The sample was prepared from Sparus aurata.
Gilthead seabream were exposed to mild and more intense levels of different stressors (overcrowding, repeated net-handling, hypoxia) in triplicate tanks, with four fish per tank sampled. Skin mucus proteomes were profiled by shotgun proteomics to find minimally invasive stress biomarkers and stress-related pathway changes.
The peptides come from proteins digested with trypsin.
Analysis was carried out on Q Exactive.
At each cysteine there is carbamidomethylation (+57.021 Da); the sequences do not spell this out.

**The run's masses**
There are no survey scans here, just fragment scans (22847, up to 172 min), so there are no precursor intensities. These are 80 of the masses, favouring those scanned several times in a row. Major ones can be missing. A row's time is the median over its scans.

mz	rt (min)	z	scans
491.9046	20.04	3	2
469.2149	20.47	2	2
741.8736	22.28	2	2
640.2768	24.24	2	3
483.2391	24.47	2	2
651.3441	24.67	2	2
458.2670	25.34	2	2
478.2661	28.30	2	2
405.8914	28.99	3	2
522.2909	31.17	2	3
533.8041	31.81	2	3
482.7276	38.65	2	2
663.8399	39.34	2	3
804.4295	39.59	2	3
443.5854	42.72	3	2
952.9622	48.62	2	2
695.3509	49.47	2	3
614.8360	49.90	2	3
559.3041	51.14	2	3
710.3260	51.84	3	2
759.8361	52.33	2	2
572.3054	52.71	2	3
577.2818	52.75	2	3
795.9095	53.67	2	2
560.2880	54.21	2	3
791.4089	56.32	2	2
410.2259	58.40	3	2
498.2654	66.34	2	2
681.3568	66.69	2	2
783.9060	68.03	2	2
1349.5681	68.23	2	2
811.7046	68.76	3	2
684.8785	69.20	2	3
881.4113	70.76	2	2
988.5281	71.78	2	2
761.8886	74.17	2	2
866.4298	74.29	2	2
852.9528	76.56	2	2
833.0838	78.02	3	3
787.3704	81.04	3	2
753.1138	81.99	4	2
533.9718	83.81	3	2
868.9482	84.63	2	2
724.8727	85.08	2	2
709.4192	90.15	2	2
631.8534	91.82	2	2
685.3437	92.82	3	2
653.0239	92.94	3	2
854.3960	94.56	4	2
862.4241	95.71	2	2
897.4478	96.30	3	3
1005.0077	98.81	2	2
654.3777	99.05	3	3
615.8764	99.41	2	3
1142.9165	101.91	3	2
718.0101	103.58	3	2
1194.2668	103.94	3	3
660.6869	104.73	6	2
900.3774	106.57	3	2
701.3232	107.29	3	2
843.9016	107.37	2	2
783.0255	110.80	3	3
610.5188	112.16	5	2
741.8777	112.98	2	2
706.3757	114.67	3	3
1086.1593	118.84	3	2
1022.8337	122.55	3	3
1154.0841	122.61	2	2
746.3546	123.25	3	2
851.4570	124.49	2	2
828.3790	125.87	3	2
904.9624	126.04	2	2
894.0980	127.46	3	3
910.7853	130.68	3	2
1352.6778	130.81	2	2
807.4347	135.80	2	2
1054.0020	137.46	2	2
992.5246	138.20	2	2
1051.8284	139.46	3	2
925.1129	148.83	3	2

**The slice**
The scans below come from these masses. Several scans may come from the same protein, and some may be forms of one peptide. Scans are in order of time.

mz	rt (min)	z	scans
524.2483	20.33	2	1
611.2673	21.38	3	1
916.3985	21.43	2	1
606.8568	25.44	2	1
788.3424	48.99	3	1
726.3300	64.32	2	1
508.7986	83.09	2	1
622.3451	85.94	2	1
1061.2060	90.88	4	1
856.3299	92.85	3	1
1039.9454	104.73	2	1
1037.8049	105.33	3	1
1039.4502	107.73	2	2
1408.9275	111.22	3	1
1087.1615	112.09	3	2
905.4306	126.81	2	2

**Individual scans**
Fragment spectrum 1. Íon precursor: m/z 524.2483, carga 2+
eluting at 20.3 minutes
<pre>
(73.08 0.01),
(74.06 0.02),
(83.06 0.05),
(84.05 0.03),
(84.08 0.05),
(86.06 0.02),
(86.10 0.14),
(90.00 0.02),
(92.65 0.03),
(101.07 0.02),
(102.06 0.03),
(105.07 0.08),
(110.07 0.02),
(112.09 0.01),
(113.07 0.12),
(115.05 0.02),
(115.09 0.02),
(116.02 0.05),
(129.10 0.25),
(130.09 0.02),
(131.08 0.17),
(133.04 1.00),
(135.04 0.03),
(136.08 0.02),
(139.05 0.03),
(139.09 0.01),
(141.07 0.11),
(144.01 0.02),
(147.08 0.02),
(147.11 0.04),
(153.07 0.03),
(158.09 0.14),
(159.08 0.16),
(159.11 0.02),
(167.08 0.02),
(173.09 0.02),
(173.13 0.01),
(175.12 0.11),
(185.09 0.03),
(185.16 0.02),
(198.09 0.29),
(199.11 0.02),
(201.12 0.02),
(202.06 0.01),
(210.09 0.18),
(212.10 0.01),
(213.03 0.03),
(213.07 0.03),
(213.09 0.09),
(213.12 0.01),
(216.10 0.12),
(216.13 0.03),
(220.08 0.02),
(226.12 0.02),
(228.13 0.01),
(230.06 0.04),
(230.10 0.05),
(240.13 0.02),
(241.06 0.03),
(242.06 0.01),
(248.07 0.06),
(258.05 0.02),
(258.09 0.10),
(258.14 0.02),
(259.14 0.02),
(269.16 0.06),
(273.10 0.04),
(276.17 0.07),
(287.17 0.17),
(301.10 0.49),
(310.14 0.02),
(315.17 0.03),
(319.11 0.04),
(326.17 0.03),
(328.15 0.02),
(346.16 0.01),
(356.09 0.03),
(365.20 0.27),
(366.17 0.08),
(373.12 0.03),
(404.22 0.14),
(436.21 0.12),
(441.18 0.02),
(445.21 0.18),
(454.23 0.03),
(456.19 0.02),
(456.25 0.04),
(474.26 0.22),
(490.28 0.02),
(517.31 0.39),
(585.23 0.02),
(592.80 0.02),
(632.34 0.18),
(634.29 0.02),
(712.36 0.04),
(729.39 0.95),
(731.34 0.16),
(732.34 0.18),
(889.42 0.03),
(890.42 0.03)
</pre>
First choice: ASCPDIQTR - almost certain
From: VWFD domain-containing protein (A0A671UB16)
Peaks accounted for: C(cam) immonium at 133.04, y6 at 729.39, b3-H2O at 301.10, y4 at 517.31, y6++ at 365.20, y5 at 632.34, y7++ at 445.21, a2 at 131.08, b2 at 159.08, y3 at 404.22, y1-NH3 at 158.09, L/I immonium at 86.10, y7-H2O++ at 436.21, b2-H2O at 141.07, y1 at 175.12, int CP at 258.09, int PD at 213.09, y2 at 276.17, int SC at 248.07, int CP-CO at 230.10, b3 at 319.11, int SC-H2O at 230.06, y6-NH3 at 712.36, int PDI at 326.17, int PDIQ at 454.23, y7 at 889.42, int PD-CO at 185.09, Q-NH3 immonium at 84.05, int CPD at 373.12, int SC-CO at 220.08, T immonium at 74.06, y2-NH3 at 259.14, Q immonium at 101.07, R-NH3 immonium at 112.09

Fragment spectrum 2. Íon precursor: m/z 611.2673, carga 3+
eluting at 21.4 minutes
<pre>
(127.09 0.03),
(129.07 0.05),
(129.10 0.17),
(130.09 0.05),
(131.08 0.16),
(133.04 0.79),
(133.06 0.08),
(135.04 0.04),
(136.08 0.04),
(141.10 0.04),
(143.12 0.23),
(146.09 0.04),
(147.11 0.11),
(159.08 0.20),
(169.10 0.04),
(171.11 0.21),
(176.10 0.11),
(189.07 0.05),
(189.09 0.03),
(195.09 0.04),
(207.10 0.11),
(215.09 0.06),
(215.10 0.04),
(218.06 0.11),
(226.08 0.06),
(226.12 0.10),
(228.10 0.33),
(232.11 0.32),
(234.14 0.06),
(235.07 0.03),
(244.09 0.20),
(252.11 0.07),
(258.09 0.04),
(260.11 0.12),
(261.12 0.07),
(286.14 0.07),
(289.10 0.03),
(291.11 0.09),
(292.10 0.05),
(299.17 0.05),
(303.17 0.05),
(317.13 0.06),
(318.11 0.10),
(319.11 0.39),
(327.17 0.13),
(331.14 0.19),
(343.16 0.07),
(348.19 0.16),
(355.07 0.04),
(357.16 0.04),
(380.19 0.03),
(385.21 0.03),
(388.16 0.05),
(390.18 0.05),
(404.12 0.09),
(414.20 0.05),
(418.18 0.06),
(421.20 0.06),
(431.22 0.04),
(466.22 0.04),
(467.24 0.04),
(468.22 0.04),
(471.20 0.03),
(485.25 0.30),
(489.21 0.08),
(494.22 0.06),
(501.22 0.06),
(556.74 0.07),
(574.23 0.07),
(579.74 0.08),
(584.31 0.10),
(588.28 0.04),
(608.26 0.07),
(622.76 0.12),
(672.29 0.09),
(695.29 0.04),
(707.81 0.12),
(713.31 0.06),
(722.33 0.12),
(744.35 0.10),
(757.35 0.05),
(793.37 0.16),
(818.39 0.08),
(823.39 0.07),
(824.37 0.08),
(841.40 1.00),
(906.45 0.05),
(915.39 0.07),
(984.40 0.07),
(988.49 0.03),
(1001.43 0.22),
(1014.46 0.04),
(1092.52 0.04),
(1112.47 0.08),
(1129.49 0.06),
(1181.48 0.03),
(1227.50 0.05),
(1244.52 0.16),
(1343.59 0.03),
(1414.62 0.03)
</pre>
First choice: TGCVAVDQCPCVHNSK - almost certain
From: VWFD domain-containing protein (A0A671UB16)
Peaks accounted for: y7 at 841.40, C(cam) immonium at 133.04, b3 at 319.11, int CV-CO at 232.11, y4 at 485.25, int VA-CO at 143.12, y8 at 1001.43, int VA at 171.11, int DQ at 244.09, b2 at 159.08, int CVA at 331.14, y1-H2O at 129.10, a2 at 131.08, y3 at 348.19, y10 at 1244.52, y10++ at 622.76, y12++ at 707.81, int CV at 260.11, y1 at 147.11, int GC at 218.06, y5 at 584.31, y6 at 744.35, a3 at 291.11, int DQC at 404.12, y11++ at 672.29, b5 at 489.21, y9-NH3 at 1112.47, y7-NH3 at 824.37, y7-H2O at 823.39, y8-NH3 at 984.40, y9-NH3++ at 556.74, int AVD at 286.14, int PCVHN at 608.26, int VDQ at 343.16, int HN at 252.11, y7++ at 421.20, b4 at 418.18, y8++ at 501.22, y2 at 234.14, int GCV at 317.13, int PCVH at 494.22, y9 at 1129.49, y13++ at 757.35, y1-NH3 at 130.09, int AVDQ at 414.20, a4 at 390.18, y10-NH3 at 1227.50, int GCVA at 388.16, int CP at 258.09, int PCV at 357.16, int PCVHNS at 695.29, y4-H2O at 467.24, int VD at 215.10, y4-NH3 at 468.22, b6 at 588.28, b5-H2O at 471.20, y11 at 1343.59, y12 at 1414.62, int VAVD at 385.21, int QC at 289.10

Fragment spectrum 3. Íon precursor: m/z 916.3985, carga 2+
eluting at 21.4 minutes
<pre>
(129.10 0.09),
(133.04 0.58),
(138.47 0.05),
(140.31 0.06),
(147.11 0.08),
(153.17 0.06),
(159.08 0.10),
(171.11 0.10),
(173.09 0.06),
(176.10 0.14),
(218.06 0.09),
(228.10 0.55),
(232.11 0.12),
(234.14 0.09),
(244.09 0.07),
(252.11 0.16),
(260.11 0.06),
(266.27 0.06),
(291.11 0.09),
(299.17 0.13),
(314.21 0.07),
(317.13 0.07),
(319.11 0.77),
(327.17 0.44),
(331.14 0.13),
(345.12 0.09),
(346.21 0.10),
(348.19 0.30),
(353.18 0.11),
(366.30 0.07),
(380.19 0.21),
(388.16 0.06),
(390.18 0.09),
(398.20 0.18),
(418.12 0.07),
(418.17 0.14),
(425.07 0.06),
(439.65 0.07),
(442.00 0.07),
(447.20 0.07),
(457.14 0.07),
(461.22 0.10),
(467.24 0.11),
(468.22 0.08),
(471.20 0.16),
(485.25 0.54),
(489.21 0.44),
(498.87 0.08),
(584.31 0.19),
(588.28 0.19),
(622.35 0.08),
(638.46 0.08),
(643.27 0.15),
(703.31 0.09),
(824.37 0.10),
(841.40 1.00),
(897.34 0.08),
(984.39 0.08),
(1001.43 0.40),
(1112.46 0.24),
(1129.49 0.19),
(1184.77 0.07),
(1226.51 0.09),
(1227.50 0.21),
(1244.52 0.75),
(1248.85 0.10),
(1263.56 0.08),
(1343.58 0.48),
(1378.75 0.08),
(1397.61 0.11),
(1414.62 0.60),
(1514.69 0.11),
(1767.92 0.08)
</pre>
The same neutral mass as scan 2, at another charge and at about the same time. Recurring here: scan 2's y4, y5, y7, y8, y9, y10, y11 and y12.
First choice: TGCVAVDQCPCVHNSK - almost certain
From: VWFD domain-containing protein (A0A671UB16)
Peaks accounted for: y7 at 841.40, b3 at 319.11, y10 at 1244.52, y12 at 1414.62, C(cam) immonium at 133.04, y4 at 485.25, y11 at 1343.58, b5 at 489.21, y8 at 1001.43, y3 at 348.19, y9-NH3 at 1112.46, y10-NH3 at 1227.50, y9 at 1129.49, b6 at 588.28, y5 at 584.31, b5-H2O at 471.20, int HN at 252.11, b4 at 418.17, int CVA at 331.14, int CV-CO at 232.11, y4-H2O at 467.24, int VA at 171.11, a5 at 461.22, y7-NH3 at 824.37, b2 at 159.08, int GC at 218.06, y2 at 234.14, a4 at 390.18, a3 at 291.11, y10-H2O at 1226.51, b7 at 703.31, y1-H2O at 129.10, y1 at 147.11, y8-NH3 at 984.39, y4-NH3 at 468.22, int DQ at 244.09, int CPC at 418.12, int GCV at 317.13, int CV at 260.11, int GCVA at 388.16

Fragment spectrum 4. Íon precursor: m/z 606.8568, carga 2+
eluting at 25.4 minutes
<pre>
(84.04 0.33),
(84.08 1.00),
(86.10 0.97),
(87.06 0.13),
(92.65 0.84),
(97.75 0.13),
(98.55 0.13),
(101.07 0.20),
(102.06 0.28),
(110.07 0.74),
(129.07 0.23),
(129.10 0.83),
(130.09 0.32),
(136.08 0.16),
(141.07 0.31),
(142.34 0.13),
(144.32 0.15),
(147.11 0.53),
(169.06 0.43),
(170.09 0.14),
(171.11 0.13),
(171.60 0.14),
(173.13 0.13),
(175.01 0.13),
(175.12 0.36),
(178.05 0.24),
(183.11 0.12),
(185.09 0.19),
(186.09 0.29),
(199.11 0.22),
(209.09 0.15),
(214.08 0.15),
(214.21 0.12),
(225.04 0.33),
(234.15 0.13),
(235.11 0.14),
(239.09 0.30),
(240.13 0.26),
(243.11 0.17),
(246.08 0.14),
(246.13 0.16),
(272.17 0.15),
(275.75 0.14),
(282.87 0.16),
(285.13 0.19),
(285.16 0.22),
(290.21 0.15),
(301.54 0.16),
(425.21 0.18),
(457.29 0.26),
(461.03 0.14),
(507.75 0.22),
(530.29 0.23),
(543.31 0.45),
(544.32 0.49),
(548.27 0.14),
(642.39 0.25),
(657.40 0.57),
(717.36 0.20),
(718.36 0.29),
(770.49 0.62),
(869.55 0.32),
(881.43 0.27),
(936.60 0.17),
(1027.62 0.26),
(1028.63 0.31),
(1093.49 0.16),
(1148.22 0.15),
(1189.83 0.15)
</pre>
First choice: GQGTVLLSGPRK - almost certain
From: Ribosomal protein L18 (RPL18, A0A671XAA5)
Peaks accounted for: K-NH3 immonium at 84.08, L/I immonium at 86.10, y1-H2O at 129.10, y7 at 770.49, y6 at 657.40, y1 at 147.11, y5 at 544.32, b2-NH3 at 169.06, Q-NH3 immonium at 84.04, y8 at 869.55, y1-NH3 at 130.09, y10 13C at 1028.63, b2 at 186.09, y10 at 1027.62, y4 at 457.29, Q immonium at 101.07, b5-H2O at 425.21, b3 at 243.11

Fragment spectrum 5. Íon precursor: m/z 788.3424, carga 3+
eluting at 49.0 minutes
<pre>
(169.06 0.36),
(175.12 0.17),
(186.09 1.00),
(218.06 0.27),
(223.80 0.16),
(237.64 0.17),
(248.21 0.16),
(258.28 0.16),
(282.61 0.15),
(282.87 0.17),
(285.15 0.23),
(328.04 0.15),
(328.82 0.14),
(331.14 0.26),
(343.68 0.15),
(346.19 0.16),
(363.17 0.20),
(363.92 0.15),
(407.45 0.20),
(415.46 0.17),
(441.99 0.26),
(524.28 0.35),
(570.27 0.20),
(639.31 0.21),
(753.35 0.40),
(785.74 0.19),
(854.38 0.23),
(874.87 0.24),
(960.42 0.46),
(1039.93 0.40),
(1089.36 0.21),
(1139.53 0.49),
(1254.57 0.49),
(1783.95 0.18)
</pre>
First choice: GQVCGLCGNYDGNSKNDFTTR - highly likely
From: VWFD domain-containing protein (A0A671UB16)
Peaks accounted for: b2 at 186.09, y11 at 1254.57, y10 at 1139.53, y6 at 753.35, y18++ at 1039.93, b2-NH3 at 169.06, y4 at 524.28, int CG at 218.06, int CGL at 331.14, y15++ at 874.87, b3 at 285.15, y5 at 639.31, y10++ at 570.27, y1 at 175.12

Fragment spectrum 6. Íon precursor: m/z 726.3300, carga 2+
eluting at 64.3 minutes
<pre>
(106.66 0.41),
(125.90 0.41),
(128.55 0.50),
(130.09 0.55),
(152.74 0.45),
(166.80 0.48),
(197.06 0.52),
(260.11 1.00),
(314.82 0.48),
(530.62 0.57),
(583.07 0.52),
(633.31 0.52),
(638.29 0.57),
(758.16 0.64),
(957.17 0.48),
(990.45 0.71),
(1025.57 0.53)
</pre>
First choice: VCTTWGNYHWK - highly likely
From: VWFD domain-containing protein (A0A671UB16)
Peaks accounted for: b2 at 260.11, y7 at 990.45, y1-NH3 at 130.09, y4 at 633.31

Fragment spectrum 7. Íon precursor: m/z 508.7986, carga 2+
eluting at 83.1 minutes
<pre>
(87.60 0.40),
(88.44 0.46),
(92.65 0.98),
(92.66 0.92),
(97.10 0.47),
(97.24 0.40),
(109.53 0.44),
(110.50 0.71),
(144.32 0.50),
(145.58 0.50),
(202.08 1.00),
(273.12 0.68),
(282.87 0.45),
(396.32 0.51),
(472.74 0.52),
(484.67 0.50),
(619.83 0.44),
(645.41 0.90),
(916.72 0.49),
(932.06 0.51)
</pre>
First choice: SNAVPLFLR - highly likely
From: Importin subunit alpha (KPNA4, A0A671UXN6)
Peaks accounted for: b2 at 202.08, y5 at 645.41, b3 at 273.12

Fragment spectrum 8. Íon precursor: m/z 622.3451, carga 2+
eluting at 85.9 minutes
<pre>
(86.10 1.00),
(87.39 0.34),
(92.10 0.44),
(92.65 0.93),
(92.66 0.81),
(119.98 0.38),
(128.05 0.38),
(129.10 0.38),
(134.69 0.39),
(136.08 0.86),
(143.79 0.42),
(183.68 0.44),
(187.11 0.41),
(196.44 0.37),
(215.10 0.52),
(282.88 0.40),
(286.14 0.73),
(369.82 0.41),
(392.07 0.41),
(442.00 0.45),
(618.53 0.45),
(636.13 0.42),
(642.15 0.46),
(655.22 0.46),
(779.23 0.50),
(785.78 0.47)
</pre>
First choice: DVALQQGILMR - about even
From: Glutathione synthetase (GSS, A0A671UDV2), if the peptide is right
Peaks accounted for: L/I immonium at 86.10, b3 at 286.14, b2 at 215.10, a2 at 187.11

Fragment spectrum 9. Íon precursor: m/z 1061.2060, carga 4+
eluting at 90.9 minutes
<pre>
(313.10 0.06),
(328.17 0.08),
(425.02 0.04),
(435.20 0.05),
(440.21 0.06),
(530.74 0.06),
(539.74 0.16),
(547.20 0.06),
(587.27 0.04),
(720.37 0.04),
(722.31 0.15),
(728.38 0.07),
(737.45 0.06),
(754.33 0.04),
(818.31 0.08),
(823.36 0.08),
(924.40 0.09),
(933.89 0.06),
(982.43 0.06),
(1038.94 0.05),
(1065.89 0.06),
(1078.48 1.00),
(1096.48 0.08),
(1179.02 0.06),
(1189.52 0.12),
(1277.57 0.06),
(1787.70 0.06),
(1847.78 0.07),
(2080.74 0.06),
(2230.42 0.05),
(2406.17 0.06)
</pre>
First choice: QGALSCSGGTKPSSPSCMAPMVYFDCSTAQPGTTGTECQK - about even
From: VWFD domain-containing protein (A0A671UB16), if the peptide is right
Peaks accounted for: y10 at 1078.48, y10++ at 539.74, y6 at 722.31, y8 at 924.40, int PMV at 328.17, b22++ at 1096.48, y7 at 823.36, b19-NH3 at 1847.78, y10-H2O++ at 530.74, int PSCMA at 547.20, y12 at 1277.57, b5-NH3 at 440.21, y3 at 435.20

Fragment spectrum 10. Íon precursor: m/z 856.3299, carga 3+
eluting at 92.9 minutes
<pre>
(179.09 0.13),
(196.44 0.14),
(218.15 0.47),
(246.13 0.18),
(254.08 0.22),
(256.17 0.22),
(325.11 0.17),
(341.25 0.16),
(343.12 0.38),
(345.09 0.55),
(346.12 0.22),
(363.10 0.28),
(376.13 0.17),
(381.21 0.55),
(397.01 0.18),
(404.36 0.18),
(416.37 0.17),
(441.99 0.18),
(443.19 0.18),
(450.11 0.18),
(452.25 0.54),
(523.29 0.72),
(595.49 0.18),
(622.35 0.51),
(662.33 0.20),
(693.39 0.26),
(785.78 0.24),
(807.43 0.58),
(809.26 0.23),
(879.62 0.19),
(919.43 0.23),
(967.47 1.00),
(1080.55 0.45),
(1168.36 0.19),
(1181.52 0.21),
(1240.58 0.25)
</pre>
First choice: DSCACNTGGDCECLCNAVAAYAK - almost certain
From: VWFD domain-containing protein (A0A671UB16)
Peaks accounted for: y9 at 967.47, y5 at 523.29, y8 at 807.43, y3 at 381.21, b3-H2O at 345.09, y4 at 452.25, y6 at 622.35, y2 at 218.15, y10 at 1080.55, b3 at 363.10, y7 at 693.39, y11 at 1240.58, b7 at 809.26, int ACN at 346.12, int CEC at 450.11, int CNT at 376.13

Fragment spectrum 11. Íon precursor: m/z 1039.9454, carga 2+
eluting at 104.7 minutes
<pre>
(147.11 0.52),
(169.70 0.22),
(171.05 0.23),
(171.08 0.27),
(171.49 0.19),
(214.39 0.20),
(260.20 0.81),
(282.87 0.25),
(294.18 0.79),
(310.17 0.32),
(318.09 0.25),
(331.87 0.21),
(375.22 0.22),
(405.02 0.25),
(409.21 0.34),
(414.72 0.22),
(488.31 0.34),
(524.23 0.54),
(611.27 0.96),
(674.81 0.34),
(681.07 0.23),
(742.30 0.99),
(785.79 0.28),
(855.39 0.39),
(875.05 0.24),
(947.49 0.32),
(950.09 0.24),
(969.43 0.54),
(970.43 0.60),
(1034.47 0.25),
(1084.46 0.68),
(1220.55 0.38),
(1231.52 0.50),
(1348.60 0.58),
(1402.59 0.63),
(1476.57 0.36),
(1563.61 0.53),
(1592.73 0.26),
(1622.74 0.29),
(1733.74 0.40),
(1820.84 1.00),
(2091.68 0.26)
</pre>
First choice: GTTSGLCGNFN(+0.98)NIMSDDFK - more likely than not / GTTSGLCGNFNN(+0.98)IMSDDFK - less likely
From: VWFD domain-containing protein (A0A671UB16)
Peaks accounted for (best match): y6 at 742.30, y5 at 611.27, y2 at 294.18, y9 at 1084.46, y12 at 1402.59, y8 13C at 970.43, y8 at 969.43, y4 at 524.23, y1 at 147.11, y10 at 1231.52, y7 at 855.39, y3 at 409.21, int SDD at 318.09

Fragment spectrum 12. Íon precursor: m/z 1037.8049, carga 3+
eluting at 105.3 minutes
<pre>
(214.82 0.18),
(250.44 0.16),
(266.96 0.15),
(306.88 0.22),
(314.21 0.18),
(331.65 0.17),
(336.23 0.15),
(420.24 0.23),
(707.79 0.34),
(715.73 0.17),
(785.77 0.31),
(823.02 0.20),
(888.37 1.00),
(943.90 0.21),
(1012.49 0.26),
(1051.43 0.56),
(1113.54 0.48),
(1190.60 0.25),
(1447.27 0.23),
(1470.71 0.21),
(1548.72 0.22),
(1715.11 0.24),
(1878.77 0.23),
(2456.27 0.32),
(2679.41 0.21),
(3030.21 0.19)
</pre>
First choice: (+42.01)-AADSRTEDYPHEIDDQLTGFDSSVSSVK - about even
From: Nuclear nucleic acid-binding protein C1D (C1D, A0A671XAS3), if the peptide is right
Peaks accounted for: b8 at 888.37, b9 at 1051.43, y11 at 1113.54, b12++ at 707.79, y10 at 1012.49, y4 at 420.24

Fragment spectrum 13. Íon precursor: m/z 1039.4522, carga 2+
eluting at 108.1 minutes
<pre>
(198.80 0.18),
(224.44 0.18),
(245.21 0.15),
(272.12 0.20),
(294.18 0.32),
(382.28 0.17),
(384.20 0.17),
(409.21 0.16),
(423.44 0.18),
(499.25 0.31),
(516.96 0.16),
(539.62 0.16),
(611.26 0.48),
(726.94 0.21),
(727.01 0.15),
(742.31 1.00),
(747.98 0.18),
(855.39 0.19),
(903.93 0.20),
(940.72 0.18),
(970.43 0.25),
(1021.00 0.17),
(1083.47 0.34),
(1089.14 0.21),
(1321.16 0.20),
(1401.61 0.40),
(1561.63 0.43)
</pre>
First choice: GTTSGLCGNFNNIMSDDFK - highly likely
From: VWFD domain-containing protein (A0A671UB16)
Peaks accounted for: y6 at 742.31, y5 at 611.26, y13 at 1561.63, y12 at 1401.61, y9 at 1083.47, y2 at 294.18, b6-H2O at 499.25, y7 at 855.39, y3 at 409.21

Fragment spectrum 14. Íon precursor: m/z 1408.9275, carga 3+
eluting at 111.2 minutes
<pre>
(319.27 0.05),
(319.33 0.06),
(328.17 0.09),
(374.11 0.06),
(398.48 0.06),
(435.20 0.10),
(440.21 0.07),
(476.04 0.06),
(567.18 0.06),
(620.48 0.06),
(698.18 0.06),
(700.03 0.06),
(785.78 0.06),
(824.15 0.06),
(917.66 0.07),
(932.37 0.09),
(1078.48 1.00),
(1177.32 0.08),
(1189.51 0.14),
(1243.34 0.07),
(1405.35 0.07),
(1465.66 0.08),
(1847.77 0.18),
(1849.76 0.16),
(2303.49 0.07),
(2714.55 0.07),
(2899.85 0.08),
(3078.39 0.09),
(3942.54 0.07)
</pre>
First choice: (-17.03)-QGALSCSGGTKPSSPSCMAPMVYFDCSTAQPGTTGTECQK - about even
From: VWFD domain-containing protein (A0A671UB16), if the peptide is right
Peaks accounted for: y10 at 1078.48, b19 at 1847.77, y21++ at 1189.51, y3 at 435.20, int PMV at 328.17, y14 at 1465.66, b5 at 440.21

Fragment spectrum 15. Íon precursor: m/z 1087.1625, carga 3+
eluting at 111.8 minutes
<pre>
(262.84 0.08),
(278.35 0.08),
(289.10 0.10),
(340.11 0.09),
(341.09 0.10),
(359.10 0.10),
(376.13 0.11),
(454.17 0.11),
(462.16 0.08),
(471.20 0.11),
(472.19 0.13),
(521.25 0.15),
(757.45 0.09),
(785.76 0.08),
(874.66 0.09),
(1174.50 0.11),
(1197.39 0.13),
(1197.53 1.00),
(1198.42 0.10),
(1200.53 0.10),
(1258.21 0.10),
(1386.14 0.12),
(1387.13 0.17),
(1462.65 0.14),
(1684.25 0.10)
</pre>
First choice: QCSIITSVTFQSCHAQVDPGPYFDSCVR - about even
From: VWFD domain-containing protein (A0A671UB16), if the peptide is right
Peaks accounted for: y10 at 1197.53, y4 at 521.25, b4-NH3 at 472.19, y24++ at 1386.14, b4-H2O at 471.20, b3 at 376.13, b3-NH3 at 359.10, b2 at 289.10

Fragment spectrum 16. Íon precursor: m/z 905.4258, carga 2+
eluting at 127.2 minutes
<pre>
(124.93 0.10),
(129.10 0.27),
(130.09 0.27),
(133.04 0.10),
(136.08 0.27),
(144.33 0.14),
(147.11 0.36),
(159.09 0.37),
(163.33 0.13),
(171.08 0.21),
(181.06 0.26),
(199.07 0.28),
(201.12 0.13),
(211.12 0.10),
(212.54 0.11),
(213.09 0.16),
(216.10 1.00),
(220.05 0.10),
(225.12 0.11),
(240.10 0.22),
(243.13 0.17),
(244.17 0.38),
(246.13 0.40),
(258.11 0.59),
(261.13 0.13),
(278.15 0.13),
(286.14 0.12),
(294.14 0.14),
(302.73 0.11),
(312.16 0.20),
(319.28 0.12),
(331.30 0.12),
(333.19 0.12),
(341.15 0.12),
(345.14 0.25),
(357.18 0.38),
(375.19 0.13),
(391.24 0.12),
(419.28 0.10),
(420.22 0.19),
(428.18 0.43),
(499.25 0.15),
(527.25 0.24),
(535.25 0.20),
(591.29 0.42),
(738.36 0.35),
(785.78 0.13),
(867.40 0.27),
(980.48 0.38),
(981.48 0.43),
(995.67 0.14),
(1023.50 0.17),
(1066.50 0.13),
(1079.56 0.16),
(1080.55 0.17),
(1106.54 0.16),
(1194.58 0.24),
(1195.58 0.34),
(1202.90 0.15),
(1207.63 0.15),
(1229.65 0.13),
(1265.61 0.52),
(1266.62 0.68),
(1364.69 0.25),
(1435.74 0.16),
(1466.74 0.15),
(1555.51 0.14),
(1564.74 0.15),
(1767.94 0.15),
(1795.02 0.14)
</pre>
First choice: SQETVADVLEFGNSWK - highly likely
From: VWFD domain-containing protein (A0A671UB16)
Peaks accounted for: b2 at 216.10, y11 13C at 1266.62, y11 at 1265.61, y8 13C at 981.48, b4-H2O at 428.18, y5 at 591.29, y8 at 980.48, W immonium at 159.09, y1 at 147.11, y6 at 738.36, y10 13C at 1195.58, b2-NH3 at 199.07, y1-H2O at 129.10, y7 at 867.40, y1-NH3 at 130.09, b3 at 345.14, y12 at 1364.69, y10 at 1194.58, b5-H2O at 527.25, y3 at 420.22, y9 13C at 1080.55, y9 at 1079.56, y2 at 333.19, int VAD at 286.14

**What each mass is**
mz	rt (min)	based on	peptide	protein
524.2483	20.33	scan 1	ASCPDIQTR	VWFD domain-containing protein (A0A671UB16)
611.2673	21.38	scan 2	TGCVAVDQCPCVHNSK	VWFD domain-containing protein (A0A671UB16)
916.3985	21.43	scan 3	TGCVAVDQCPCVHNSK	VWFD domain-containing protein (A0A671UB16)
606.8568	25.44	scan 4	GQGTVLLSGPRK	RPL18
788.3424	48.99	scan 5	GQVCGLCGNYDGNSKNDFTTR	VWFD domain-containing protein (A0A671UB16)
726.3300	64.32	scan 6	VCTTWGNYHWK	VWFD domain-containing protein (A0A671UB16)
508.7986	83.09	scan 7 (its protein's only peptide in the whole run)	SNAVPLFLR	KPNA4 (rests on one peptide)
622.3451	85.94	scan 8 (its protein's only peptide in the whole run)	DVALQQGILMR (uncertain)	GSS, if the peptide is right (rests on one peptide)
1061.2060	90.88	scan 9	QGALSCSGGTKPSSPSCMAPMVYFDCSTAQPGTTGTECQK (uncertain)	VWFD domain-containing protein (A0A671UB16), if the peptide is right
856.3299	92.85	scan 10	DSCACNTGGDCECLCNAVAAYAK	VWFD domain-containing protein (A0A671UB16)
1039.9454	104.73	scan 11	GTTSGLCGNFN(+0.98)NIMSDDFK (site uncertain)	VWFD domain-containing protein (A0A671UB16)
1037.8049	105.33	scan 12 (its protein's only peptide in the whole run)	(+42.01)-AADSRTEDYPHEIDDQLTGFDSSVSSVK (uncertain)	C1D, if the peptide is right (rests on one peptide)
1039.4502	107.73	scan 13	GTTSGLCGNFNNIMSDDFK	VWFD domain-containing protein (A0A671UB16)
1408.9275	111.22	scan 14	(-17.03)-QGALSCSGGTKPSSPSCMAPMVYFDCSTAQPGTTGTECQK (uncertain)	VWFD domain-containing protein (A0A671UB16), if the peptide is right
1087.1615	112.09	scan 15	QCSIITSVTFQSCHAQVDPGPYFDSCVR (uncertain)	VWFD domain-containing protein (A0A671UB16), if the peptide is right
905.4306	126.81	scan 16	SQETVADVLEFGNSWK	VWFD domain-containing protein (A0A671UB16)

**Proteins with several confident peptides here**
- Scans 1, 2, 3, 5, 6, 10, 11, 13 and 16: 7 peptides of VWFD domain-containing protein (A0A671UB16). These scans cover residues 34-44, 285-300, 447-465, 486-494, 905-941 and 997-1019 of its 1468 residues. Scans 9, 14 and 15 may belong here too.